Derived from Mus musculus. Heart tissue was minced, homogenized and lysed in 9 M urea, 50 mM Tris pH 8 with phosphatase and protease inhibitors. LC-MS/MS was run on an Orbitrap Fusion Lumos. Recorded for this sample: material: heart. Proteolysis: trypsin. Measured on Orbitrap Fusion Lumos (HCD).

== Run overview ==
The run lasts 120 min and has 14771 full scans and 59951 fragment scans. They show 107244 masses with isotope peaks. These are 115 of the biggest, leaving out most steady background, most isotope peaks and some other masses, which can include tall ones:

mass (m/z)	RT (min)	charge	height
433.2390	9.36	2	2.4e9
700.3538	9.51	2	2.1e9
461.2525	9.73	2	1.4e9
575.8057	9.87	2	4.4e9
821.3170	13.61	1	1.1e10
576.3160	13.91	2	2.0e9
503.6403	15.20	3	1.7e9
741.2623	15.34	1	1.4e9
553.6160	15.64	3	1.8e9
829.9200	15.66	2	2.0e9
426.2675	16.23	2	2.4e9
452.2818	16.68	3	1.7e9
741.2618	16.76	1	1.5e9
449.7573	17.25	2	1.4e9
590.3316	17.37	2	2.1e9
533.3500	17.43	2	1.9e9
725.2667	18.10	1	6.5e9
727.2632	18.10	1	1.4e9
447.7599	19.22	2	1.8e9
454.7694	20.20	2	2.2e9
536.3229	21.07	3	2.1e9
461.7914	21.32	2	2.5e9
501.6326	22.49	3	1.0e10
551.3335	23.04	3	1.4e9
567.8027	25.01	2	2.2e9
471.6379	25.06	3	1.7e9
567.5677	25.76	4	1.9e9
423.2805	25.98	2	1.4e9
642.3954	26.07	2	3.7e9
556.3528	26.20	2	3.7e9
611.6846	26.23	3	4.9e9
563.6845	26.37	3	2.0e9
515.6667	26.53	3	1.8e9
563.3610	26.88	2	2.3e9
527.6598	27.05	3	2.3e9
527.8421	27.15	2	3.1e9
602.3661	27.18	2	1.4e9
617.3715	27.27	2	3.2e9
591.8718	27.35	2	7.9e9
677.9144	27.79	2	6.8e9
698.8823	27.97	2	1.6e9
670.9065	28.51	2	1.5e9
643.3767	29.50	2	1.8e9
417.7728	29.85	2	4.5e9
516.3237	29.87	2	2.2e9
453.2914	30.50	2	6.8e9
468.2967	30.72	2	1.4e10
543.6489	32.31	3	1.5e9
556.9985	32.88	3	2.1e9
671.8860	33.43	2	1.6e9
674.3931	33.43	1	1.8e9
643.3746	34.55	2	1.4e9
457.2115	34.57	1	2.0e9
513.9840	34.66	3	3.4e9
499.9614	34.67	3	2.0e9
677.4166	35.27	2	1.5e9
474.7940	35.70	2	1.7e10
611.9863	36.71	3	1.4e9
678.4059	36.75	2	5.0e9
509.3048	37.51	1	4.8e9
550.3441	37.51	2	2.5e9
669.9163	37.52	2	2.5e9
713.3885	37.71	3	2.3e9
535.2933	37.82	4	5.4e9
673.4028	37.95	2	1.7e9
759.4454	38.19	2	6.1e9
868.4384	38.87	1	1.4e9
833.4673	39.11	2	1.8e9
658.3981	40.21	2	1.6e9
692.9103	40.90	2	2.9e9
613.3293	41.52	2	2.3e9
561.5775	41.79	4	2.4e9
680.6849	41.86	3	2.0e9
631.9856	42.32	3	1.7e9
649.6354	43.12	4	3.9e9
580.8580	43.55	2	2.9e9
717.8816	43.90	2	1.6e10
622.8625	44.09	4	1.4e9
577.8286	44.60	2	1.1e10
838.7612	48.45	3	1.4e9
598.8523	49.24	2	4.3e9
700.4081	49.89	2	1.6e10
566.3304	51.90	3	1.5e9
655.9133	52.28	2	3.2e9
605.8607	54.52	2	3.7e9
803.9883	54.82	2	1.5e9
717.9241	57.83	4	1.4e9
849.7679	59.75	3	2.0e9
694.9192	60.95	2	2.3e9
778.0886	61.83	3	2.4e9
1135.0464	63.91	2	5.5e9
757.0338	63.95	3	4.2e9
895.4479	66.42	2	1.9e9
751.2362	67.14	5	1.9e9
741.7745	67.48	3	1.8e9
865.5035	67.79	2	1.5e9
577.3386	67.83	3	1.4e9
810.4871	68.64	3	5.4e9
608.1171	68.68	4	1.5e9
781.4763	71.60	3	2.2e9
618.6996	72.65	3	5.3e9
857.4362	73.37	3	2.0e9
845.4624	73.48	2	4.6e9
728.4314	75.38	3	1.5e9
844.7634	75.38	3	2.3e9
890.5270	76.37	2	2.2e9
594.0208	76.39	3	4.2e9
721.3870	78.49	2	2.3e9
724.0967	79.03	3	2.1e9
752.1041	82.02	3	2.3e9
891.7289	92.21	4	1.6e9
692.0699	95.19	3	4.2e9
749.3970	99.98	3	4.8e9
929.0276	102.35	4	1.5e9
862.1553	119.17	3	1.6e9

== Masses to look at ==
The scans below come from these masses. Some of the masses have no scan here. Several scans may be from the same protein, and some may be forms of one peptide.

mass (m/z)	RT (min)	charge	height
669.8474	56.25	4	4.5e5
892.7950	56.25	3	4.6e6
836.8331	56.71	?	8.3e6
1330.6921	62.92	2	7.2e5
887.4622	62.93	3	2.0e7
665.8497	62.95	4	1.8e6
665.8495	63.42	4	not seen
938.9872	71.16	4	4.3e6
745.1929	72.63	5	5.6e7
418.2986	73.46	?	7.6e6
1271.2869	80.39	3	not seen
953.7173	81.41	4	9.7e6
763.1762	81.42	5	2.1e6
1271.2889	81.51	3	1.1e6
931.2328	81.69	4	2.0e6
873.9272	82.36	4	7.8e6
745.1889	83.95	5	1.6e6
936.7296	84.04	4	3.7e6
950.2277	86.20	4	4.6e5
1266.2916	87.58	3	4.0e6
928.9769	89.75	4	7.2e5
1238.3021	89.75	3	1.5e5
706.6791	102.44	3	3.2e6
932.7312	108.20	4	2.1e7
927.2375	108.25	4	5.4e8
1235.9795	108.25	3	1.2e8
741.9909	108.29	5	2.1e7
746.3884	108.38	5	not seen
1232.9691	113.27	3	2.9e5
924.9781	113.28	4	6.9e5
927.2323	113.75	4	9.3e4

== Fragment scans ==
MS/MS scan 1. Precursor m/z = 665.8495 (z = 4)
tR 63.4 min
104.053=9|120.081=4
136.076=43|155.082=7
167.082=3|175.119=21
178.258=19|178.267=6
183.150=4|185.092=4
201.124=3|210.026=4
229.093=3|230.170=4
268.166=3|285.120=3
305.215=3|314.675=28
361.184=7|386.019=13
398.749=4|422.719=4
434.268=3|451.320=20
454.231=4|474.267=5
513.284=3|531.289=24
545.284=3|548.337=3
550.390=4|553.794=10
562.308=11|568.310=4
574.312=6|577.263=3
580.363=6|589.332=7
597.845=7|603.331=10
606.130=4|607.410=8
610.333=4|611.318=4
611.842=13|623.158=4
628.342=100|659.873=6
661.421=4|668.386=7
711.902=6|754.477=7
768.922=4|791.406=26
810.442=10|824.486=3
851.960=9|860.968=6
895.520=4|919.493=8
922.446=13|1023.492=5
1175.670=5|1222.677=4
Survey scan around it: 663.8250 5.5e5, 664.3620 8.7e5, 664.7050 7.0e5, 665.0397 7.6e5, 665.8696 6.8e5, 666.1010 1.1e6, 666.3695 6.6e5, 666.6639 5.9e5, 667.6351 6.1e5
Suggested sequence: K[TMTpro]DLYANNVLSGGTTMYPGIADR (0.60); alternatively [TMTpro]-KDLYANNVLSGGTTMYPGIADR (0.35)
The peaks do not settle the modification site.
Protein: Actin, aortic smooth muscle (Acta2, P62737) (or a close relative)
Ion assignments (best match): y6 at 628.342, immonium Y at 136.076, y6++ at 314.675, y7 at 791.406, y5 at 531.289, y1 at 175.119, y8 at 922.446, b8++ at 611.842, b7++ at 562.308, b7-NH3++ at 553.794, b13-H2O++ at 810.442, b8-NH3++ at 603.331, immonium M at 104.053, b9++ at 668.386, internal PG at 155.082, y3 at 361.184, b9-NH3++ at 659.873, b14-H2O++ at 860.968, b10++ at 711.902, y4 at 474.267, y9 at 1023.492, y6-NH3 at 611.318, b5 at 895.520, b12++ at 768.922, internal PGIAD at 454.231, b3 at 661.421, b8 at 1222.677, y6-H2O at 610.333, intact tag at 305.215, internal PGI at 268.166, b4 at 824.486, internal NN at 229.093, y5-H2O at 513.284, internal LS at 201.124, b2 at 548.337

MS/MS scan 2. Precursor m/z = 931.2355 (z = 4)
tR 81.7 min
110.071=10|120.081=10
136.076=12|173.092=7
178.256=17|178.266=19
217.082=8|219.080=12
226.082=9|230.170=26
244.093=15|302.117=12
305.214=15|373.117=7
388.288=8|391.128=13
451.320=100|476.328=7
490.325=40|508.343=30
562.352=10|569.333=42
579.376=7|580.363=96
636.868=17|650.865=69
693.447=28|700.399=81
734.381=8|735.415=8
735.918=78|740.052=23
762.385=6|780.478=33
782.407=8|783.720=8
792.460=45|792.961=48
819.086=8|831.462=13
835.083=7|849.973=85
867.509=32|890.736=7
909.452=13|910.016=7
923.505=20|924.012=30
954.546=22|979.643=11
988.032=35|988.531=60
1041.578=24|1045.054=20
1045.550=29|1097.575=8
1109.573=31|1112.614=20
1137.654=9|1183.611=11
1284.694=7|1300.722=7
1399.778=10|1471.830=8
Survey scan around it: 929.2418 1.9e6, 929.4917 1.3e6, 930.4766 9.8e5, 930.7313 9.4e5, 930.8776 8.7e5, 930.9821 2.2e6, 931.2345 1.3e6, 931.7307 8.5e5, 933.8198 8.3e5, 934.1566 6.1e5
Suggested sequence: [TMTpro]-EK[TMTpro]LC[Carbamidomethyl]YVALDFENEM[Oxidation]ATAASSSSLEK[TMTpro] (0.90)
Protein: Actin, aortic smooth muscle (Acta2, P62737) (or a close relative)
Ion assignments: y1 at 451.320, y2 at 580.363, b3++ at 490.325, y4 at 780.478, y5 at 867.509, y3 at 693.447, y7 at 1041.578, y6 at 954.546, y8 at 1112.614, intact tag at 305.214, internal NEM[Oxidation] at 391.128, immonium Y at 136.076, b3 at 979.643, immonium F at 120.081, y2-H2O at 562.352, internal NEM[Oxidation]-H2O at 373.117, y10 at 1284.694

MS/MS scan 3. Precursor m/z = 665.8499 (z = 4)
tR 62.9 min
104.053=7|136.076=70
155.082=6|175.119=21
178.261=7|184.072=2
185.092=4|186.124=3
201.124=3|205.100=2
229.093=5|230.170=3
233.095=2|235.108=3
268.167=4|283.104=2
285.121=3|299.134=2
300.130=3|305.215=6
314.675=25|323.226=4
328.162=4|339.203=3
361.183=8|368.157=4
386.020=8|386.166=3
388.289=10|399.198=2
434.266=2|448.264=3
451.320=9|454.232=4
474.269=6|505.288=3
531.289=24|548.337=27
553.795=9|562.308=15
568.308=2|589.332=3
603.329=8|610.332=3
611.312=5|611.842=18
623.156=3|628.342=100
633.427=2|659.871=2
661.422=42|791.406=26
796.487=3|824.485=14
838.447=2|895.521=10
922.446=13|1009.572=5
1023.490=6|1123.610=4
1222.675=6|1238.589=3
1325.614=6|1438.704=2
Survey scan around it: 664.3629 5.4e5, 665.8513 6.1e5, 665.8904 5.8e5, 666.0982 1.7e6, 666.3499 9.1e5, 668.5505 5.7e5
Suggested sequence: K[TMTpro]DLYANNVLSGGTTMYPGIADR (0.99)
Protein: Actin, aortic smooth muscle (Acta2, P62737) (or a close relative)
Ion assignments: y6 at 628.342, immonium Y at 136.076, b3 at 661.422, b2 at 548.337, y7 at 791.406, y6++ at 314.675, y5 at 531.289, y1 at 175.119, b8++ at 611.842, b7++ at 562.308, b4 at 824.485, y8 at 922.446, b5 at 895.521, b7-NH3++ at 553.795, y3 at 361.183, b8-NH3++ at 603.329, immonium M at 104.053, intact tag at 305.215, y4 at 474.269, internal PG at 155.082, b8 at 1222.675, y9 at 1023.490, y13 at 1325.614, internal NN at 229.093, y6-NH3 at 611.312, b6 at 1009.572, internal PGIAD at 454.232, internal NNV at 328.162, internal PGI at 268.167, b7 at 1123.610, y12 at 1238.589, internal LS at 201.124, internal ANN at 300.130, b6++ at 505.288, b5++ at 448.264, internal PGIA at 339.203, a4 at 796.487, y6-H2O at 610.332, internal YA at 235.108, internal TM at 233.095, a3 at 633.427, internal TM-CO at 205.100, internal ANNV at 399.198, y14 at 1438.704, b9-NH3++ at 659.871

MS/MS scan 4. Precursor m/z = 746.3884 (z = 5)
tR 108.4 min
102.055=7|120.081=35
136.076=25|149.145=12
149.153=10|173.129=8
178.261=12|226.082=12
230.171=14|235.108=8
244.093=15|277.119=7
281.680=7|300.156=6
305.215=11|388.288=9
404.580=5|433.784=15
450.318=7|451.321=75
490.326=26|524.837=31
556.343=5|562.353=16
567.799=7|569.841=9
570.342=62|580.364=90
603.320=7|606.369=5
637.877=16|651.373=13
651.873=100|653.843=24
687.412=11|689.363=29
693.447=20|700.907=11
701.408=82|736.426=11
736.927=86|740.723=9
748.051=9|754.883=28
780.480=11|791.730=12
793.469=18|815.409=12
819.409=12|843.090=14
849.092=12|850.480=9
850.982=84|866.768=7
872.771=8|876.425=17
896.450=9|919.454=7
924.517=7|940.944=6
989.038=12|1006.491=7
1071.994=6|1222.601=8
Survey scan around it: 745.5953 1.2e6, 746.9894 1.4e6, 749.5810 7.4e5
Suggested sequence: no reliable match

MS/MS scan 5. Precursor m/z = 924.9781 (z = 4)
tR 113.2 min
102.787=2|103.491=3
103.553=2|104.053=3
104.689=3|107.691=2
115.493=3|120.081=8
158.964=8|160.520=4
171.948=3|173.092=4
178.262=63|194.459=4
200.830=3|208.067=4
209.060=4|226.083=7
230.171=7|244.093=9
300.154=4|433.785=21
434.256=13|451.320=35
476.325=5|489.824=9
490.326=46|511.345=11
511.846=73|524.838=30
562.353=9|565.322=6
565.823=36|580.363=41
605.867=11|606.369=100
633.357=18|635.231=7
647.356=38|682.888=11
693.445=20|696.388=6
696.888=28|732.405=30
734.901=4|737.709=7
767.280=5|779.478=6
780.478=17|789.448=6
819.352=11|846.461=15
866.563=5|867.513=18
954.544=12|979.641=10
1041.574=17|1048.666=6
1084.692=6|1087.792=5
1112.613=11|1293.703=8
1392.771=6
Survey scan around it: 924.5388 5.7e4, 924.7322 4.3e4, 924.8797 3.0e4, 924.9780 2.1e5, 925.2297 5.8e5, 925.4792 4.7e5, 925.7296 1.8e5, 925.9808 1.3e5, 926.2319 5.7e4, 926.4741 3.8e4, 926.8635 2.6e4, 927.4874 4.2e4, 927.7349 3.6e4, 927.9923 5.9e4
Against scan 2, this peptide measures about 25.03 Da lighter. Recurring here: that scan's y1, y2, y3, y4, y5, y6, y7 and y8.
Suggested sequence: [TMTpro]-EK[TMTpro]LC[Trioxidation]YVALDFENEMATAASSSSLEK[TMTpro] (0.90)
Protein: Actin, aortic smooth muscle (Acta2, P62737) (or a close relative)
Ion assignments: b3++ at 490.326, y2 at 580.363, b5++ at 647.356, b4++ at 565.823, y1 at 451.320, b7++ at 732.405, b6++ at 696.888, b2++ at 433.785, y3 at 693.445, y5 at 867.513, y7 at 1041.574, y4 at 780.478, b9++ at 846.461, b1 at 434.256, y6 at 954.544, y8 at 1112.613, b3 at 979.641, internal EN at 244.093, y2-H2O at 562.353, immonium F at 120.081, b5 at 1293.703, internal EN-H2O at 226.083, b6 at 1392.771, b2 at 866.563, internal ALD at 300.154, internal AT at 173.092, immonium M at 104.053

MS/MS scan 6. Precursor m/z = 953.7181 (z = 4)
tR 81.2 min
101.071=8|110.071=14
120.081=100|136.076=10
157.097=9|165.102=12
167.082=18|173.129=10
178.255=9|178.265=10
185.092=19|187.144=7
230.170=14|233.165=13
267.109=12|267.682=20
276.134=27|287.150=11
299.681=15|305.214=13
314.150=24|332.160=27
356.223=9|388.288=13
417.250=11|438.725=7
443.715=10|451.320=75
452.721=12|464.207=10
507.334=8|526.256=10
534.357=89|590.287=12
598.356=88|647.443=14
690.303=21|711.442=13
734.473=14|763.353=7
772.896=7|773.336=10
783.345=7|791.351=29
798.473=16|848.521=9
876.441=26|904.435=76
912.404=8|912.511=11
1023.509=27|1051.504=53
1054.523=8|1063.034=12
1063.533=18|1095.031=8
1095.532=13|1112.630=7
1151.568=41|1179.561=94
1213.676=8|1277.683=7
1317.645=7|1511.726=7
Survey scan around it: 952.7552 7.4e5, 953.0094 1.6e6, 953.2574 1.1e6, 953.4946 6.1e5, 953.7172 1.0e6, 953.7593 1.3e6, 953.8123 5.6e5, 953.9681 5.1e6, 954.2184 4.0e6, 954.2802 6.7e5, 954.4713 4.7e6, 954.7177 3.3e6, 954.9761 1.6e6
Suggested sequence: FRC[Carbamidomethyl]PETLFQPSFIGMESAGIHETTYNSIM[Oxidation]K[TMTpro] (0.90)
Protein: Actin, aortic smooth muscle (Acta2, P62737) (or a close relative)
Ion assignments: immonium F at 120.081, b9 at 1179.561, y2-CH4SO at 534.357, y2 at 598.356, b7 at 904.435, y1 at 451.320, b8 at 1051.504, y18++ at 1151.568, b6 at 791.351, a8 at 1023.509, internal FQ at 276.134, internal PSF at 332.160, a7 at 876.441, internal PSF-H2O at 314.150, b5 at 690.303, y2-CH4SO++ at 267.682, internal PS at 185.092, internal PS-H2O at 167.082, y17-CH4SO++ iso1 at 1063.533, y4 at 798.473, y2++ at 299.681, immonium H at 110.071, y4-CH4SO at 734.473, y3-CH4SO at 647.443, y3 at 711.442, y17++ iso1 at 1095.532, intact tag at 305.214, y17-CH4SO++ at 1063.034, b9++ at 590.287, internal HE at 267.109, b7++ at 452.721, b2-NH3 at 287.150, y5 at 912.511, b7-H2O++ at 443.715, b8++ at 526.256, b3 at 464.207, immonium Y at 136.076, b6-H2O at 773.336, y3++ at 356.223, y5-CH4SO at 848.521, internal PS-CO at 157.097, y17++ at 1095.031, y8-CH4SO at 1213.676, immonium Q at 101.071, y7-CH4SO at 1112.630, y8 at 1277.683, a6 at 763.353

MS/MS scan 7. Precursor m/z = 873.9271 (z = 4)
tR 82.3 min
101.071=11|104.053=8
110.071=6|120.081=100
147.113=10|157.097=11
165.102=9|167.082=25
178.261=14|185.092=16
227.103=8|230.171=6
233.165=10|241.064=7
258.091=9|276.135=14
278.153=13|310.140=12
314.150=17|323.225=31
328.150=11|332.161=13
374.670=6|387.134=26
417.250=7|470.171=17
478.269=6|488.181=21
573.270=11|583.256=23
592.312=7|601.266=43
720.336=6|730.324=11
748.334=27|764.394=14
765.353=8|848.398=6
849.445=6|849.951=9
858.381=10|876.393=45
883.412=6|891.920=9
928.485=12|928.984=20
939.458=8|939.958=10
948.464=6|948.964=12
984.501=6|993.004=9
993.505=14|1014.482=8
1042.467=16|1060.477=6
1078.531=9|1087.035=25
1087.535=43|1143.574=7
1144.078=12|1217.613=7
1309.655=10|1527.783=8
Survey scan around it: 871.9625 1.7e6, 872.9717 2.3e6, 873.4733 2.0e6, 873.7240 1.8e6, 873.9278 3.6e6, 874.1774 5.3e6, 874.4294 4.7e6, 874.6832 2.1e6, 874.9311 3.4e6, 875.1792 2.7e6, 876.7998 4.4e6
Suggested sequence: C[Carbamidomethyl]PETLFQPSFIGMESAGIHETTYNSIMK[TMTpro] (0.90)
Protein: Actin, aortic smooth muscle (Acta2, P62737) (or a close relative)
Ion assignments: immonium F at 120.081, b7 at 876.393, y17++ iso1 at 1087.535, b5 at 601.266, b6 at 748.334, b3 at 387.134, internal PS-H2O at 167.082, y17++ at 1087.035, b5-H2O at 583.256, b4 at 488.181, y14++ iso1 at 928.984, internal PSF-H2O at 314.150, b4-H2O at 470.171, b9-H2O at 1042.467, internal PS at 185.092, y10++ at 764.394, internal FQ at 276.135, y15++ iso1 at 993.505, internal PSF at 332.161, y14++ at 928.485, y18++ iso1 at 1144.078, internal PET-H2O at 310.140, a5 at 573.270, b6-H2O at 730.324, internal PS-CO at 157.097, immonium Q at 101.071, internal PET at 328.150, b7-H2O at 858.381, b2 at 258.091, y15++ at 993.004, y12++ iso1 at 849.951, immonium M at 104.053, internal PE at 227.103, y10 at 1527.783, y18++ at 1143.574, a6 at 720.336, a7 at 848.398, y12++ at 849.445, b9 at 1060.477, immonium H at 110.071

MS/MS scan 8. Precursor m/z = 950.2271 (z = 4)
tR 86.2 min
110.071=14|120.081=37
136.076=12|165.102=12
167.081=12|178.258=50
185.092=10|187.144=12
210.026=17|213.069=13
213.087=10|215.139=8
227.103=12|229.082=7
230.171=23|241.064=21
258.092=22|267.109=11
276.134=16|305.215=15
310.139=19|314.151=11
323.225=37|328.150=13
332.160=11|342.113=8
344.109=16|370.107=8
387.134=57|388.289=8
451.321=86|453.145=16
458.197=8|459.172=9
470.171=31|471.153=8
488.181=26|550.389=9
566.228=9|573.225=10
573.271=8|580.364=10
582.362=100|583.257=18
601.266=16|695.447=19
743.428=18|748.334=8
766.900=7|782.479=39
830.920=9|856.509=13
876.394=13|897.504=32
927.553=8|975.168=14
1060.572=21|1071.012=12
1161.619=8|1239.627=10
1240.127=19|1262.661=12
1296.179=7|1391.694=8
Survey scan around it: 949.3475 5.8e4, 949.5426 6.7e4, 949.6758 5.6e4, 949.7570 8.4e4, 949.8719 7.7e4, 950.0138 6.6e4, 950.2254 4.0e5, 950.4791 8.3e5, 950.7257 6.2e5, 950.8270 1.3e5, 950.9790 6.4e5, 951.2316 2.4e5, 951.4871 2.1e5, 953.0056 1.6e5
Suggested sequence: [TMTpro]-C[Carbamidomethyl]PETLFQPSFIGMESAGIHETTYN[Deamidated]SIMK[TMTpro] (0.90)
Protein: Actin, aortic smooth muscle (Acta2, P62737) (or a close relative)
Ion assignments: y2 at 582.362, y1 at 451.321, y4 at 782.479, immonium F at 120.081, y5 at 897.504, y6 at 1060.572, internal PET-H2O at 310.139, y3 at 695.447, intact tag at 305.215, immonium H at 110.071, internal PET at 328.150, immonium Y at 136.076, y8 at 1262.661, internal PSF-H2O at 314.151, internal PSF at 332.160, y9 at 1391.694, y7 at 1161.619

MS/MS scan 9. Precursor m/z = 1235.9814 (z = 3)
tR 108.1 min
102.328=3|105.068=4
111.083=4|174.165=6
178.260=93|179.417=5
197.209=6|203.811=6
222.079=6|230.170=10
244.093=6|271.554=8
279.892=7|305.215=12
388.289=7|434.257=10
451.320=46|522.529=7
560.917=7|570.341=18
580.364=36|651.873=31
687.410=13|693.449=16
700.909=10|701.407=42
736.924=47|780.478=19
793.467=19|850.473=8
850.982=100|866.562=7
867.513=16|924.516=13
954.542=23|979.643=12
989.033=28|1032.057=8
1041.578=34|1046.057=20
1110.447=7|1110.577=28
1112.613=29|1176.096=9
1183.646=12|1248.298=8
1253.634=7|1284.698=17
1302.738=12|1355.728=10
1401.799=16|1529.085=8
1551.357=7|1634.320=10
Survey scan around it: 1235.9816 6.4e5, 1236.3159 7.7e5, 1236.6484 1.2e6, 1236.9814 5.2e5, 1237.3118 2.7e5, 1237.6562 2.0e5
Compared with scan 5, the neutral mass is about 9.04 Da heavier. Shared peaks include that scan's y1, y2, y3, y4, y5, y6, y7 and y8. Moved by the same mass, divided by the ion's charge: that scan's b4++ to 570.341, b5 to 1302.738, b5++ to 651.873, b6 to 1401.799, b6++ to 701.407.
Suggested sequence: [TMTpro]-EK[TMTpro]LC[Carbamidomethyl]YVALDFENEMATAASSSSLEK[TMTpro] (0.99)
Protein: Actin, aortic smooth muscle (Acta2, P62737) (or a close relative)
Ion assignments: b9++ at 850.982, b7++ at 736.924, y1 at 451.320, b6++ at 701.407, y2 at 580.364, y7 at 1041.578, b5++ at 651.873, y8 at 1112.613, b13++ at 1110.577, b11++ at 989.033, y6 at 954.542, b12++ at 1046.057, b8++ at 793.467, y4 at 780.478, b4++ at 570.341, y10 at 1284.698, y3 at 693.449, b6 at 1401.799, y5 at 867.513, b10++ at 924.516, b5 at 1302.738, intact tag at 305.215, y9 at 1183.646, b3 at 979.643, y11 at 1355.728, b1 at 434.257, b14++ at 1176.096, b2 at 866.562, b16-NH3++ at 1253.634, internal EN at 244.093

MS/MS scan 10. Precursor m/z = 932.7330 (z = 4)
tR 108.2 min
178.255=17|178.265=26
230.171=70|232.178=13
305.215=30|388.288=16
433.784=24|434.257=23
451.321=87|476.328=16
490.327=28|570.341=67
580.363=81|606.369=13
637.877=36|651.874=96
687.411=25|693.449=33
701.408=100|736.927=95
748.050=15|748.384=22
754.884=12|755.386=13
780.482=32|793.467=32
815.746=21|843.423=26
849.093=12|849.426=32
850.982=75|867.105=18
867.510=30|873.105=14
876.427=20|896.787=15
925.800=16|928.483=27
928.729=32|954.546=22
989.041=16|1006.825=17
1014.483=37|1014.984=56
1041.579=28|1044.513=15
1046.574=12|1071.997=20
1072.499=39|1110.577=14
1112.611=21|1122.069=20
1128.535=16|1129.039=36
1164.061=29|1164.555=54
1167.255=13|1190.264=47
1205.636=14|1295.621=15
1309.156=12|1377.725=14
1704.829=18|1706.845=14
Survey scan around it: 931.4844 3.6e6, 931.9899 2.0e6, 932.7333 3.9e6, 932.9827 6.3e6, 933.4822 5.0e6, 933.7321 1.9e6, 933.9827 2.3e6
Suggested sequence: unassigned

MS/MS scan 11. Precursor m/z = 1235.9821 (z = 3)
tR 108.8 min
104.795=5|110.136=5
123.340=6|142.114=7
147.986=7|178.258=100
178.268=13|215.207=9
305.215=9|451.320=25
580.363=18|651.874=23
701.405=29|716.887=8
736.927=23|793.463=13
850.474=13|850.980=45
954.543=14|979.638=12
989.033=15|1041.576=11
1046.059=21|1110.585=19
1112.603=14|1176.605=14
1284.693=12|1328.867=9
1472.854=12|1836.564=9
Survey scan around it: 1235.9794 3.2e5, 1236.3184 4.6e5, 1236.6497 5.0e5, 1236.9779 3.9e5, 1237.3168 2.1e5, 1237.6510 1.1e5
Same precursor as scan 9. Recurring here: that scan's b12++, b13++, y1, y2, y6, y7, y8 and y10.
Suggested sequence: [TMTpro]-EK[TMTpro]LC[Carbamidomethyl]YVALDFENEMATAASSSSLEK[TMTpro] (0.98)
Protein: Actin, aortic smooth muscle (Acta2, P62737) (or a close relative)
Ion assignments: b9++ at 850.980, b6++ at 701.405, y1 at 451.320, b7++ at 736.927, b5++ at 651.874, b12++ at 1046.059, b13++ at 1110.585, y2 at 580.363, b11++ at 989.033, y6 at 954.543, y8 at 1112.603, y5-NH3 at 850.474, b8++ at 793.463, b7 at 1472.854, y10 at 1284.693, b3 at 979.638, y7 at 1041.576, intact tag at 305.215

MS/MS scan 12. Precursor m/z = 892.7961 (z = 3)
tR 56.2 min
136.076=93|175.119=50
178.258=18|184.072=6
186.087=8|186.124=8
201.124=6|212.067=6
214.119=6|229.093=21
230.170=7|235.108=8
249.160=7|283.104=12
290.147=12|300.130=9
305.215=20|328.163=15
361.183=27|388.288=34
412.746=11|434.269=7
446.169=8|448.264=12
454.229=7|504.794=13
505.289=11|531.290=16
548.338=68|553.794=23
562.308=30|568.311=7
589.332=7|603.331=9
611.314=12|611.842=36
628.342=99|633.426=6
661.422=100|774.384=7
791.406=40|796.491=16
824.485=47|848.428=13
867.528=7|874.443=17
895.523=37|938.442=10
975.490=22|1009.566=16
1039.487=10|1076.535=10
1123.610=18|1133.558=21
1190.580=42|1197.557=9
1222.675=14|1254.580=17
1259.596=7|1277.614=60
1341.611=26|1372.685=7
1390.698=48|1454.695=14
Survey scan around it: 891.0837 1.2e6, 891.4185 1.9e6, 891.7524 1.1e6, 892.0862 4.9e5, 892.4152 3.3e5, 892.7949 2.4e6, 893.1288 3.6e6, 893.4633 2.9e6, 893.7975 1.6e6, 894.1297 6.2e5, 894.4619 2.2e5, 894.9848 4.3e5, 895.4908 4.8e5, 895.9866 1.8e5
Against scan 3, this peptide measures about 16.00 Da heavier. Shared peaks include scan 3's b7++, b8, b8++, y1, y3, y5, y6 and y7. Shifted by that mass: that scan's y8 to 938.442, y9 to 1039.487, y12 to 1254.580, y13 to 1341.611, y14 to 1454.695.
Suggested sequence: K[TMTpro]DLYANNVLSGGTTM[Oxidation]YPGIADR (0.99)
Protein: Actin, aortic smooth muscle (Acta2, P62737) (or a close relative)
Ion assignments: b3 at 661.422, y6 at 628.342, immonium Y at 136.076, b2 at 548.338, y13-CH4SO at 1277.614, y1 at 175.119, y14-CH4SO at 1390.698, b4 at 824.485, y12-CH4SO at 1190.580, y7 at 791.406, b5 at 895.523, b8++ at 611.842, b7++ at 562.308, y3 at 361.183, y13 at 1341.611, b7-NH3++ at 553.794, y9-CH4SO at 975.490, internal NN at 229.093, y11-CH4SO at 1133.558, intact tag at 305.215, b7 at 1123.610, y12 at 1254.580, y8-CH4SO at 874.443, b6 at 1009.566, a4 at 796.491, y5 at 531.290, internal NNV at 328.163, b8 at 1222.675, y14 at 1454.695, y6-NH3 at 611.314, y2 at 290.147, b5++ at 448.264, b6++ at 505.289, b4++ at 412.746, y9 at 1039.487, y10-CH4SO at 1076.535, y8 at 938.442, b8-NH3++ at 603.331, internal ANN at 300.130, y11 at 1197.557, internal NV-CO at 186.124, internal YA at 235.108, internal AN at 186.087, a5 at 867.528, y7-NH3 at 774.384, internal PGIAD at 454.229, internal LS at 201.124, internal NV at 214.119, a3 at 633.426

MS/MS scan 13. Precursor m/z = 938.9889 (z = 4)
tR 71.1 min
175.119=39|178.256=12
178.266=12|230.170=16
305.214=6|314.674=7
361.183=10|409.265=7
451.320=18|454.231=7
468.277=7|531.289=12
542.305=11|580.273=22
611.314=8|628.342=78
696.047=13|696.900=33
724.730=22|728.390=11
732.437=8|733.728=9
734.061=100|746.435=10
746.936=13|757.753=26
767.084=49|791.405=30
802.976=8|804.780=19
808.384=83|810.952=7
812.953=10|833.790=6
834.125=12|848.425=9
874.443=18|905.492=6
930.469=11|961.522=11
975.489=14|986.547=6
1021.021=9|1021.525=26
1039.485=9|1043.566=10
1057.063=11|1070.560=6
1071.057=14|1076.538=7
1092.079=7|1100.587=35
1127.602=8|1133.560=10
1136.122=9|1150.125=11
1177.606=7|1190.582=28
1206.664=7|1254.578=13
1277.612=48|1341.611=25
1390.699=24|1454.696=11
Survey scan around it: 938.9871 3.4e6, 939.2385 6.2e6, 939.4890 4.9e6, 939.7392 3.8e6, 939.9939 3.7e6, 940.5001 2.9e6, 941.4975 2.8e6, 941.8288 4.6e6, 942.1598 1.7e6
Compared with scan 12, this peptide measures about 1076.56 Da heavier. The peaks in common include that scan's y3, y5, y6, y7, y9, y12, y13 and y14. Shifted by that mass, divided by the ion's charge: that scan's b5++ to 986.547 (b11++ here), b6++ to 1043.566 (b12++ here), b7++ to 1100.587 (b13++ here), b8++ to 1150.125 (b14++ here).
Suggested sequence: [TMTpro]-C[Carbamidomethyl]DIDIRK[TMTpro]DLYANNVLSGGTTM[Oxidation]YPGIADR (0.99)
Protein: Actin, aortic smooth muscle (Acta2, P62737) (or a close relative)
Ion assignments: b13+++ at 734.061, b4 at 808.384, y6 at 628.342, b14+++ at 767.084, y13-CH4SO at 1277.612, y1 at 175.119, b13++ at 1100.587, y7 at 791.405, y12-CH4SO at 1190.582, y13 at 1341.611, y14-CH4SO at 1390.699, b2 at 580.273, b15+++ at 804.780, y8-CH4SO at 874.443, y9-CH4SO at 975.489, y12 at 1254.578, b12+++ at 696.047, b7-H2O++ iso1 at 746.936, b16+++ iso1 at 834.125, y5 at 531.289, y14 at 1454.696, b14++ at 1150.125, b8+++ at 542.305, b7-H2O++ at 746.435, y11-CH4SO at 1133.560, b8++ at 812.953, b12++ at 1043.566, y3 at 361.183, y9 at 1039.485, y6-NH3 at 611.314, b15++ at 1206.664, b13-NH3++ at 1092.079, internal PGIAD at 454.231, y6++ at 314.674, y10-CH4SO at 1076.538, intact tag at 305.214, b19+++ at 905.492, b11++ at 986.547, b16+++ at 833.790

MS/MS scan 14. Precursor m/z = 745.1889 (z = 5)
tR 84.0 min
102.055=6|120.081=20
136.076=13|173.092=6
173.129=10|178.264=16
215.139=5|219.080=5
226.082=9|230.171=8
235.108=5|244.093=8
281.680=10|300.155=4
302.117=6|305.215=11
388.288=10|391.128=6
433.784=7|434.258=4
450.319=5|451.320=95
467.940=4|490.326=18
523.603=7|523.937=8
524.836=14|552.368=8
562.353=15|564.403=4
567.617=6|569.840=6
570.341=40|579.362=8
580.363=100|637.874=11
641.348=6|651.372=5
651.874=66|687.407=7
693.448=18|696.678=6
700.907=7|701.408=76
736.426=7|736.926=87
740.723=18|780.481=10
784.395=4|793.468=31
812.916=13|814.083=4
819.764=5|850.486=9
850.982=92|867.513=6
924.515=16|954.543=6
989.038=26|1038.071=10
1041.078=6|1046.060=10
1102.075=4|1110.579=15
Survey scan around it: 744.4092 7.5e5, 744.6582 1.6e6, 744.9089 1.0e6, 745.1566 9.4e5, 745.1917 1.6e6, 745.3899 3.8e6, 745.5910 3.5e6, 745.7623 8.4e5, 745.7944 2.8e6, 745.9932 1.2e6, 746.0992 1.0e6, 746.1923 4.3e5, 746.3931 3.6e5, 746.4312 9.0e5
Same neutral mass as scan 2, at another charge, but 2 min later. The peaks in common include that scan's b3++, y1, y2, y3, y4, y5 and y6.
Suggested sequence: [TMTpro]-EK[TMTpro]LC[Carbamidomethyl]YVALDFENEM[Oxidation]ATAASSSSLEK[TMTpro] (0.99)
Protein: Actin, aortic smooth muscle (Acta2, P62737) (or a close relative)
Ion assignments: y2 at 580.363, y1 at 451.320, b9++ at 850.982, b7++ at 736.926, b6++ at 701.408, b5++ at 651.874, b4++ at 570.341, b8++ at 793.468, b11++ at 989.038, immonium F at 120.081, b3++ at 490.326, y3 at 693.448, b10++ at 924.515, y2-H2O at 562.353, b13++ at 1110.579, immonium Y at 136.076, intact tag at 305.215, y4 at 780.481, y2-H2O++ at 281.680, b12++ at 1046.060, internal EN-H2O at 226.082, y5-NH3 at 850.486, internal EN at 244.093, b2++ at 433.784, y5 at 867.513, internal NEM[Oxidation] at 391.128, internal AT at 173.092, immonium E at 102.055, y6 at 954.543, internal M[Oxidation]A at 219.080, b13-NH3++ at 1102.075, internal ALD at 300.155, b1 at 434.258

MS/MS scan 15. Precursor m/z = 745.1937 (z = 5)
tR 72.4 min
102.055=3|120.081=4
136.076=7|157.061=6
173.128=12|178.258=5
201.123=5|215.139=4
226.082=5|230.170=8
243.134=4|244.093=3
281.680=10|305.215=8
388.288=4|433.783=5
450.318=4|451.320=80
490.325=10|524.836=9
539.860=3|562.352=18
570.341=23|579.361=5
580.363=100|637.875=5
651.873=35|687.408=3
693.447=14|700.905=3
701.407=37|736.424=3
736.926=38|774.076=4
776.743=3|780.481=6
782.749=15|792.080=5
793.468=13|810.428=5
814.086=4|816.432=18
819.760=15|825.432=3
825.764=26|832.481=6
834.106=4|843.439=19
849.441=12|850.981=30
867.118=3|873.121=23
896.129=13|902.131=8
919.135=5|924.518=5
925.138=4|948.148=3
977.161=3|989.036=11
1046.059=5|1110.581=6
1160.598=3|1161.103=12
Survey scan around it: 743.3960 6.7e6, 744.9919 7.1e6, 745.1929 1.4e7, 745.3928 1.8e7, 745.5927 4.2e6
The same neutral mass as scan 2, in a different charge state, but 9 min earlier. Recurring here: scan 2's b3++, y1, y2, y3 and y4.
Suggested sequence: [TMTpro]-EK[TMTpro]LC[Carbamidomethyl]YVALDFENEM[Oxidation]ATAASSSSLEK[TMTpro] (0.90)
Protein: Actin, aortic smooth muscle (Acta2, P62737) (or a close relative)
Ion assignments: y2 at 580.363, y1 at 451.320, b7++ at 736.926, b6++ at 701.407, b5++ at 651.873, b9++ at 850.981, b4++ at 570.341, y2-H2O at 562.352, y3 at 693.447, b8++ at 793.468, internal SL-CO at 173.128, b11++ at 989.036, b3++ at 490.325, y2-H2O++ at 281.680, intact tag at 305.215, immonium Y at 136.076, y4 at 780.481, b13++ at 1110.581, b10++ at 924.518, internal EN-H2O at 226.082, b2++ at 433.783, b12++ at 1046.059, internal SL at 201.123, internal LE at 243.134, immonium F at 120.081, internal LE-CO at 215.139, immonium E at 102.055, internal EN at 244.093

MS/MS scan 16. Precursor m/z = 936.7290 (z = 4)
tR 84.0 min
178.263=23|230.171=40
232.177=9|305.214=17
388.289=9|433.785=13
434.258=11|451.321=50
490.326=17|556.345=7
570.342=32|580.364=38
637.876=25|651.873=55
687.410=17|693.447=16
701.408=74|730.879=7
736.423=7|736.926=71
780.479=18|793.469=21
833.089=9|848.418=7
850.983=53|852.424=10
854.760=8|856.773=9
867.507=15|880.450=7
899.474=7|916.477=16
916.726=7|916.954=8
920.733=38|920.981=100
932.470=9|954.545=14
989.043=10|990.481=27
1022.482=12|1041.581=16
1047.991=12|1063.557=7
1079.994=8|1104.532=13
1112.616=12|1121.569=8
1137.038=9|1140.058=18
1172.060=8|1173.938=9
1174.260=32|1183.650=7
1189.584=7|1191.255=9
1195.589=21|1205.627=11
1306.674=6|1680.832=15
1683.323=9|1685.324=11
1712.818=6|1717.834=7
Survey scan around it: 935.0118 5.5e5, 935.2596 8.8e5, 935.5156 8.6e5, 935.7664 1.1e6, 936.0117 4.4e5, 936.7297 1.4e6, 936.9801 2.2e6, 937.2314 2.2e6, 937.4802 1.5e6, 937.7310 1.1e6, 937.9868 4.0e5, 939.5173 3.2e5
Relative to scan 15, the neutral mass is about 21.95 Da heavier. Shared peaks include that scan's b7++, b8++, b9++, b11++, y1, y2, y3 and y4. Shifted by that mass, divided by the ion's charge: scan 15's b13++ to 1121.569.
Suggested sequence: [TMTpro]-EK[TMTpro]LC[Carbamidomethyl]YVALDFENEM[Oxidation]ATAASSSSLEK[TMTpro], carrying a sodium ion in place of a proton (+21.982 Da) at an undetermined site (0.90)
Protein: Actin, aortic smooth muscle (Acta2, P62737) (or a close relative)
Ion assignments: precursor-CH4SO++++ iso1 at 920.981, b6++ at 701.408, b7++ at 736.926, b5++ at 651.873, b9++ at 850.983, y1 at 451.321, precursor-CH4SO++++ at 920.733, y2 at 580.364, b4++ at 570.342, y16-CH4SO++ at 990.481, b8++ at 793.469, y4 at 780.479, y19-CH4SO++ at 1140.058, b3++ at 490.326, intact tag at 305.214, y3 at 693.447, y7 at 1041.581, y5 at 867.507, y6 at 954.545, b2++ at 433.785, y17-CH4SO++ at 1047.991, y8 at 1112.616, y16++ at 1022.482, b1 at 434.258, b11++ at 989.043, precursor-NH3++++ at 932.470, b13++ at 1121.569, y19++ at 1172.060, y17++ at 1079.994, y9 at 1183.650

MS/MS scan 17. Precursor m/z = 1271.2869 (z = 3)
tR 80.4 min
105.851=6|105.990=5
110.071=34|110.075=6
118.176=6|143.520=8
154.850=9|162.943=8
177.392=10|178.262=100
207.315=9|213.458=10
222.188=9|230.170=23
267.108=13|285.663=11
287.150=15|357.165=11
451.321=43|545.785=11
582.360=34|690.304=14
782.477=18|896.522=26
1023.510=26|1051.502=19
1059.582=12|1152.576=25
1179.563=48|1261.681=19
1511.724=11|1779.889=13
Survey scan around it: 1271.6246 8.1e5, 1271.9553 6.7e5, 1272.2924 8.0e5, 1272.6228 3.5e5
The same neutral mass as scan 6, at another charge. A modification may sit on another residue here, which would move the fragments between the two sites. Shared peaks include that scan's b5, b8, b9 and y1.
Suggested sequence: FRC[Carbamidomethyl]PETLFQPSFIGM[Oxidation]ESAGIHETTYNSIMK[TMTpro] (0.70); alternatively FRC[Carbamidomethyl]PETLFQPSFIGMESAGIH[Oxidation]ETTYNSIMK[TMTpro] (0.10); alternatively FRC[Carbamidomethyl]PETLFQP[Oxidation]SFIGMESAGIHETTYNSIMK[TMTpro] (0.10)
The peaks do not settle the modification site.
Protein: Actin, aortic smooth muscle (Acta2, P62737) (or a close relative)
Ion assignments (best match): b9 at 1179.563, y1 at 451.321, y2 at 582.360, immonium H at 110.071, y5 at 896.522, a8 at 1023.510, y8 at 1261.681, b8 at 1051.502, y4 at 782.477, b2-NH3 at 287.150, b5 at 690.304, internal HE at 267.108, y6 at 1059.582

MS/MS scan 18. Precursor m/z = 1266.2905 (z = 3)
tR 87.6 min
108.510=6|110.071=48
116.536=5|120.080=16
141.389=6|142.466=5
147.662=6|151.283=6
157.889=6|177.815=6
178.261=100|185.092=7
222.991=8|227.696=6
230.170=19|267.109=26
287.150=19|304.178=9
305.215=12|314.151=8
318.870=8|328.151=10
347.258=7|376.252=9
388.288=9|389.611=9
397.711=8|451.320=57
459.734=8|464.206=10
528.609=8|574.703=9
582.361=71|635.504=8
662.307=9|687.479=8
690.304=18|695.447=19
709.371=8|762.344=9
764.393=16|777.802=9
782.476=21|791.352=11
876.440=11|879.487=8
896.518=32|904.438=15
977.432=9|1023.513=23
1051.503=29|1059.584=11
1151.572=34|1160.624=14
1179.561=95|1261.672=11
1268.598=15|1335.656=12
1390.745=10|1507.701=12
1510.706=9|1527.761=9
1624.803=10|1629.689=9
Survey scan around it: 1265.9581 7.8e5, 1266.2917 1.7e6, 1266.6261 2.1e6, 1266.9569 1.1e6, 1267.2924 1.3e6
Against scan 8, the neutral mass is about 1.03 Da lighter. Shared peaks include that scan's y1, y2, y3 and y4.
Suggested sequence: [TMTpro]-C[Carbamidomethyl]PETLFQPSFIGMESAGIHETTYNSIMK[TMTpro] (0.90)
Protein: Actin, aortic smooth muscle (Acta2, P62737) (or a close relative)
Ion assignments: y2 at 582.361, y1 at 451.320, immonium H at 110.071, y5 at 896.518, y4 at 782.476, y3 at 695.447, immonium F at 120.080, y10++ at 764.393, b20++ at 1268.598, y7 at 1160.624, intact tag at 305.215, y8 at 1261.672, y13-NH3++ at 876.440, y6 at 1059.584, y9 at 1390.745, internal PET at 328.151, y10 at 1527.761, y5-NH3 at 879.487

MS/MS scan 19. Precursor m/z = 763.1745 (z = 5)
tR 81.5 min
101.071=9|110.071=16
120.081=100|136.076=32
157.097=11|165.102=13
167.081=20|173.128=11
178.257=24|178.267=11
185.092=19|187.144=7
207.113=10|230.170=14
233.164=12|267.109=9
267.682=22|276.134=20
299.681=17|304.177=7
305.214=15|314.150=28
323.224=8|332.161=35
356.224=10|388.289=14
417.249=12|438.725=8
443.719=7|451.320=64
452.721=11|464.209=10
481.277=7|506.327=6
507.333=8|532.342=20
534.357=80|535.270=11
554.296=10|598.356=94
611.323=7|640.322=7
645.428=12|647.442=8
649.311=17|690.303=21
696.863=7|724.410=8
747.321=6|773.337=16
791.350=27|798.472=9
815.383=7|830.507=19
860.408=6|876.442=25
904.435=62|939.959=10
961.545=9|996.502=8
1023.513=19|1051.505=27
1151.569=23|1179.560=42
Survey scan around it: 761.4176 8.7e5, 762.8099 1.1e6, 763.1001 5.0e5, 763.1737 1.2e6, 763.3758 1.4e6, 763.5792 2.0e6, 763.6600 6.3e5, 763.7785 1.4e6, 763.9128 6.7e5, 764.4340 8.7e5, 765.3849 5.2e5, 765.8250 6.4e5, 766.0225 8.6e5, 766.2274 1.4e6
Same neutral mass as scan 6, at another charge and at about the same time. Shared peaks include scan 6's b8, b9, y1, y2, y2++, y3++, y4 and y18++.
Suggested sequence: FRC[Carbamidomethyl]PETLFQPSFIGMESAGIHETTYNSIM[Oxidation]K[TMTpro] (0.90)
Protein: Actin, aortic smooth muscle (Acta2, P62737) (or a close relative)
Ion assignments: immonium F at 120.081, y2 at 598.356, y2-CH4SO at 534.357, y1 at 451.320, b7 at 904.435, b9 at 1179.560, internal PSF at 332.161, immonium Y at 136.076, internal PSF-H2O at 314.150, b6 at 791.350, b8 at 1051.505, a7 at 876.442, y18++ at 1151.569, y2-CH4SO++ at 267.682, b5 at 690.303, internal FQ at 276.134, internal PS-H2O at 167.081, a8 at 1023.513, internal PS at 185.092, y2++ at 299.681, b6-H2O at 773.337, immonium H at 110.071, intact tag at 305.214, b7++ at 452.721, internal PS-CO at 157.097, b3 at 464.209, y3++ at 356.224, internal HE at 267.109, immonium Q at 101.071, y4 at 798.472, y3-CH4SO at 647.442, b2 at 304.177, b7-H2O++ at 443.719

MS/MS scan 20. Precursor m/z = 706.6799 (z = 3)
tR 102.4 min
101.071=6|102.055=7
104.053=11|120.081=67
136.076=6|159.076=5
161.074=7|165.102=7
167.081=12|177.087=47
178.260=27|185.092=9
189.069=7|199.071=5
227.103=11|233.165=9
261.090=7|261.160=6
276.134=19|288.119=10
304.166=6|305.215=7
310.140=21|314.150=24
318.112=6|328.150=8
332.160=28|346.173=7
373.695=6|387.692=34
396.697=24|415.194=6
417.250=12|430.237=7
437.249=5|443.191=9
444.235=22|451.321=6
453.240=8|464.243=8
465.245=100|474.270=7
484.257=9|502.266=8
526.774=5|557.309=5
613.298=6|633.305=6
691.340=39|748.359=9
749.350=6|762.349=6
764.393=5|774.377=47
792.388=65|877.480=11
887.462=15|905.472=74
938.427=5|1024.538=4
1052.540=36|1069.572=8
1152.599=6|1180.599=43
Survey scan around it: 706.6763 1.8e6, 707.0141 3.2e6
Suggested sequence: [TMTpro]-C[Carbamidomethyl]PETLFQPSFIGMESA (0.90)
Protein: Actin, aortic smooth muscle (Acta2, P62737) (or a close relative)
Ion assignments: b1 at 465.245, b5 at 905.472, immonium F at 120.081, b4 at 792.388, b4-H2O at 774.377, y2 at 177.087, b7 at 1180.599, b3 at 691.340, b6 at 1052.540, internal PSF at 332.160, internal PSF-H2O at 314.150, internal PET-H2O at 310.140, internal FQ at 276.134, b5-H2O at 887.462, internal PS-H2O at 167.081, internal PE at 227.103, a5 at 877.480, immonium M at 104.053, y3-H2O at 288.119, internal LF-CO at 233.165, internal PS at 185.092, internal PSFIG at 502.266, internal PET at 328.150, internal GM-CO at 161.074, internal GM at 189.069, immonium E at 102.055, internal ME at 261.090, intact tag at 305.215, internal LF at 261.160, internal PSFIGM at 633.305, immonium Q at 101.071, internal GME at 318.112, a7 at 1152.599, y9 at 938.427, y2-H2O at 159.076, a1 at 437.249, a4 at 764.393, a6 at 1024.538

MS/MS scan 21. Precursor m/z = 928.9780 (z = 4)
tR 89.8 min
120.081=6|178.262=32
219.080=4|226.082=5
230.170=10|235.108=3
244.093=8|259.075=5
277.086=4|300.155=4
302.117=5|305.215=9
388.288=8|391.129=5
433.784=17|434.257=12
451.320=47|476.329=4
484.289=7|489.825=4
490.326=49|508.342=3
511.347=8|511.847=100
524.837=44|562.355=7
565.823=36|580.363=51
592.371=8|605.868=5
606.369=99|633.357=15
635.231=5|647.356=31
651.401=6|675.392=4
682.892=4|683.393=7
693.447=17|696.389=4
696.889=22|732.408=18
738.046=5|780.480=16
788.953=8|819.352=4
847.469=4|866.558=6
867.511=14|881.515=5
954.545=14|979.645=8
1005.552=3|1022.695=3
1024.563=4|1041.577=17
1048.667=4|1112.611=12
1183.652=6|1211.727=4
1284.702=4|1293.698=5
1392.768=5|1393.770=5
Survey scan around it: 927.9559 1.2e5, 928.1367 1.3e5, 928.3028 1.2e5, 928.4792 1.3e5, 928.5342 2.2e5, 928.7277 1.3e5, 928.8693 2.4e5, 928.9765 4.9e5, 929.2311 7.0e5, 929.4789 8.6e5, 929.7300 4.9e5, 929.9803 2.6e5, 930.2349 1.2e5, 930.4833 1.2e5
Relative to scan 14, this peptide measures about 9.03 Da lighter. Shared peaks include scan 14's b2++, b3++, y1, y2, y3, y4, y5 and y6. Shifted by that mass, divided by the ion's charge: that scan's b4++ to 565.823, b5++ to 647.356, b6++ to 696.889, b7++ to 732.408, b8++ to 788.953.
Suggested sequence: [TMTpro]-EK[TMTpro]LC[Trioxidation]YVALDFENEM[Oxidation]ATAASSSSLEK[TMTpro] (0.90)
Protein: Actin, aortic smooth muscle (Acta2, P62737) (or a close relative)
Ion assignments: y2 at 580.363, b3++ at 490.326, y1 at 451.320, b4++ at 565.823, b5++ at 647.356, b6++ at 696.889, b7++ at 732.408, y7 at 1041.577, y3 at 693.447, b2++ at 433.784, y4 at 780.480, y5 at 867.511, y6 at 954.545, b1 at 434.257, y8 at 1112.611, intact tag at 305.215, b3 at 979.645, internal EN at 244.093, b8++ at 788.953, y2-H2O at 562.355, immonium F at 120.081, y9 at 1183.652, b2 at 866.558, internal EN-H2O at 226.082, b5 at 1293.698, internal NEM[Oxidation] at 391.129, b6 iso1 at 1393.770, b6 at 1392.768, internal EM[Oxidation]-H2O at 259.075, internal EM[Oxidation] at 277.086, internal ALD at 300.155, internal M[Oxidation]A at 219.080, y10 at 1284.702

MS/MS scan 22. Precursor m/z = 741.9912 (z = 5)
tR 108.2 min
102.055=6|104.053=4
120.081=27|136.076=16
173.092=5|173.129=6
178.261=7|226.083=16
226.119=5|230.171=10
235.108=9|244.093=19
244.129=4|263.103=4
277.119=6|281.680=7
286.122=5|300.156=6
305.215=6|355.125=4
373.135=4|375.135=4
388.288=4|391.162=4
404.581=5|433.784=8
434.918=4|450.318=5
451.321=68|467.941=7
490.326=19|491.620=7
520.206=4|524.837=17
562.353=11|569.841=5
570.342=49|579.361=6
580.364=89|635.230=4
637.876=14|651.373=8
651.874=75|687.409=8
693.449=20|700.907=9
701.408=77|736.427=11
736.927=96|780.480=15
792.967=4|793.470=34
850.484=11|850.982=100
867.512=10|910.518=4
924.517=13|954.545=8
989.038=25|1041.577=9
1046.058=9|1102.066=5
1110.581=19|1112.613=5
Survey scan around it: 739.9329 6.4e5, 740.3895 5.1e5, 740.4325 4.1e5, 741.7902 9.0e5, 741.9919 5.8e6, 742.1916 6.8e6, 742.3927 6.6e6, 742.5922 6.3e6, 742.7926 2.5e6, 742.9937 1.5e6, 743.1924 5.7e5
Same neutral mass as scan 9, in a different charge state and at about the same time. The peaks in common include that scan's y1, y2, y3, y4, y5, y6, y7 and y8.
Suggested sequence: [TMTpro]-EK[TMTpro]LC[Carbamidomethyl]YVALDFENEMATAASSSSLEK[TMTpro] (0.99)
Protein: Actin, aortic smooth muscle (Acta2, P62737) (or a close relative)
Ion assignments: b9++ at 850.982, b7++ at 736.927, y2 at 580.364, b6++ at 701.408, b5++ at 651.874, y1 at 451.321, b4++ at 570.342, b8++ at 793.470, immonium F at 120.081, b11++ at 989.038, y3 at 693.449, b13++ at 1110.581, internal EN at 244.093, b3++ at 490.326, immonium Y at 136.076, internal EN-H2O at 226.083, y4 at 780.480, b10++ at 924.517, y2-H2O at 562.353, y5-NH3 at 850.484, y5 at 867.512, y7 at 1041.577, internal DF-CO at 235.108, b12++ at 1046.058, b2++ at 433.784, y6 at 954.545, y2-H2O++ at 281.680, internal ALD at 300.156, immonium E at 102.055, intact tag at 305.215, internal FE at 277.119, internal ATA-H2O at 226.119, internal AT at 173.092, y8 at 1112.613, b13-NH3++ at 1102.066, internal FENE at 520.206, internal DF at 263.103, internal ENE at 373.135, immonium M at 104.053, internal ENE-H2O at 355.125, internal FEN at 391.162, internal ATA at 244.129, internal NEM at 375.135

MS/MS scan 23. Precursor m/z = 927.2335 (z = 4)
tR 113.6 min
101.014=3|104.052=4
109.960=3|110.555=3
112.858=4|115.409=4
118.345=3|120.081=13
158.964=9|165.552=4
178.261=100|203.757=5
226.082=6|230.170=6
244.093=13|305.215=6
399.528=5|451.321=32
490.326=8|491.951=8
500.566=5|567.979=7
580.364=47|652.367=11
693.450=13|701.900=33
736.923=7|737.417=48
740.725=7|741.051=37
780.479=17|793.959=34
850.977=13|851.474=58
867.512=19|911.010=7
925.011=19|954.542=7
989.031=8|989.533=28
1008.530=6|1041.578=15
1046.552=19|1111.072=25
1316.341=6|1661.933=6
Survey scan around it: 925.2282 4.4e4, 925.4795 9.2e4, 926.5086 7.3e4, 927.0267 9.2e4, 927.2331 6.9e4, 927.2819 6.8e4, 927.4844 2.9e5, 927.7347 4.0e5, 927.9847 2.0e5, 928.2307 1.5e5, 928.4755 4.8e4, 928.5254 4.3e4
The same neutral mass as scan 22, in a different charge state, but 5 min later. Recurring here: that scan's b11++, y1, y2, y3, y4, y5, y6 and y7.
Suggested sequence: [TMTpro]-EK[TMTpro]LC[Carbamidomethyl]YVALDFENEMATAASSSSLEK[TMTpro] (0.90)
Protein: Actin, aortic smooth muscle (Acta2, P62737) (or a close relative)
Ion assignments: y2 at 580.364, y1 at 451.321, y5 at 867.512, y4 at 780.479, y7 at 1041.578, b9++ at 850.977, y3 at 693.450, immonium F at 120.081, b11++ at 989.031, b3++ at 490.326, y6 at 954.542, b7++ at 736.923, intact tag at 305.215, immonium M at 104.052

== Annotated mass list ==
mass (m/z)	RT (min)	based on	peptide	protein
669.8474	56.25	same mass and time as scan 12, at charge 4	K[TMTpro]DLYANNVLSGGTTM[Oxidation]YPGIADR	Acta2 (or a close relative)
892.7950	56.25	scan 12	K[TMTpro]DLYANNVLSGGTTM[Oxidation]YPGIADR	Acta2 (or a close relative)
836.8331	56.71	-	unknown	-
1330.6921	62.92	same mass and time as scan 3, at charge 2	K[TMTpro]DLYANNVLSGGTTMYPGIADR	Acta2 (or a close relative)
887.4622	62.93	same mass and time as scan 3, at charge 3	K[TMTpro]DLYANNVLSGGTTMYPGIADR	Acta2 (or a close relative)
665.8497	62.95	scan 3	K[TMTpro]DLYANNVLSGGTTMYPGIADR	Acta2 (or a close relative)
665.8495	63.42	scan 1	K[TMTpro]DLYANNVLSGGTTMYPGIADR (site uncertain)	Acta2 (or a close relative)
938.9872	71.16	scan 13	[TMTpro]-C[Carbamidomethyl]DIDIRK[TMTpro]DLYANNVLSGGTTM[Oxidation]YPGIADR	Acta2 (or a close relative)
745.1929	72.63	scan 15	[TMTpro]-EK[TMTpro]LC[Carbamidomethyl]YVALDFENEM[Oxidation]ATAASSSSLEK[TMTpro]	Acta2 (or a close relative)
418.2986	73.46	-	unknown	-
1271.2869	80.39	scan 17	FRC[Carbamidomethyl]PETLFQPSFIGM[Oxidation]ESAGIHETTYNSIMK[TMTpro] (site uncertain)	Acta2 (or a close relative)
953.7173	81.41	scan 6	FRC[Carbamidomethyl]PETLFQPSFIGMESAGIHETTYNSIM[Oxidation]K[TMTpro]	Acta2 (or a close relative)
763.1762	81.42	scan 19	FRC[Carbamidomethyl]PETLFQPSFIGMESAGIHETTYNSIM[Oxidation]K[TMTpro]	Acta2 (or a close relative)
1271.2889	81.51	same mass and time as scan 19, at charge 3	FRC[Carbamidomethyl]PETLFQPSFIGMESAGIHETTYNSIM[Oxidation]K[TMTpro]	Acta2 (or a close relative)
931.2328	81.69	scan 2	[TMTpro]-EK[TMTpro]LC[Carbamidomethyl]YVALDFENEM[Oxidation]ATAASSSSLEK[TMTpro]	Acta2 (or a close relative)
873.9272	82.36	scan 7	C[Carbamidomethyl]PETLFQPSFIGMESAGIHETTYNSIMK[TMTpro]	Acta2 (or a close relative)
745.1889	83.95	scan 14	[TMTpro]-EK[TMTpro]LC[Carbamidomethyl]YVALDFENEM[Oxidation]ATAASSSSLEK[TMTpro]	Acta2 (or a close relative)
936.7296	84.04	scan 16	[TMTpro]-EK[TMTpro]LC[Carbamidomethyl]YVALDFENEM[Oxidation]ATAASSSSLEK[TMTpro] with a sodium ion in place of a proton (+21.982 Da); the site is not settled	Acta2 (or a close relative)
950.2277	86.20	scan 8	[TMTpro]-C[Carbamidomethyl]PETLFQPSFIGMESAGIHETTYN[Deamidated]SIMK[TMTpro]	Acta2 (or a close relative)
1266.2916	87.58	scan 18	[TMTpro]-C[Carbamidomethyl]PETLFQPSFIGMESAGIHETTYNSIMK[TMTpro]	Acta2 (or a close relative)
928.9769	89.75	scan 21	[TMTpro]-EK[TMTpro]LC[Trioxidation]YVALDFENEM[Oxidation]ATAASSSSLEK[TMTpro]	Acta2 (or a close relative)
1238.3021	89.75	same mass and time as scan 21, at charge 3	[TMTpro]-EK[TMTpro]LC[Trioxidation]YVALDFENEM[Oxidation]ATAASSSSLEK[TMTpro]	Acta2 (or a close relative)
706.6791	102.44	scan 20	[TMTpro]-C[Carbamidomethyl]PETLFQPSFIGMESA	Acta2 (or a close relative)
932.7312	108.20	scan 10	unknown	-
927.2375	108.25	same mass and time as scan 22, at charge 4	[TMTpro]-EK[TMTpro]LC[Carbamidomethyl]YVALDFENEMATAASSSSLEK[TMTpro]	Acta2 (or a close relative)
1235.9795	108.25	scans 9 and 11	[TMTpro]-EK[TMTpro]LC[Carbamidomethyl]YVALDFENEMATAASSSSLEK[TMTpro]	Acta2 (or a close relative)
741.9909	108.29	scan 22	[TMTpro]-EK[TMTpro]LC[Carbamidomethyl]YVALDFENEMATAASSSSLEK[TMTpro]	Acta2 (or a close relative)
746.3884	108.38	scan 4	unknown	-
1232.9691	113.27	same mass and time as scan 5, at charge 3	[TMTpro]-EK[TMTpro]LC[Trioxidation]YVALDFENEMATAASSSSLEK[TMTpro]	Acta2 (or a close relative)
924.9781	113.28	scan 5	[TMTpro]-EK[TMTpro]LC[Trioxidation]YVALDFENEMATAASSSSLEK[TMTpro]	Acta2 (or a close relative)
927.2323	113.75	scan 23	[TMTpro]-EK[TMTpro]LC[Carbamidomethyl]YVALDFENEMATAASSSSLEK[TMTpro]	Acta2 (or a close relative)

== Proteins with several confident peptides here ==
- Scans 1, 2, 3, 5, 6, 7, 8, 9, 11, 12, 13, 14, 15, 16, 17, 18, 19, 20, 21, 22 and 23: 6 peptides of Actin, aortic smooth muscle (Acta2, P62737). These scans cover residues 216-240 and 257-314 of its 377 residues. Each could also come from a close relative.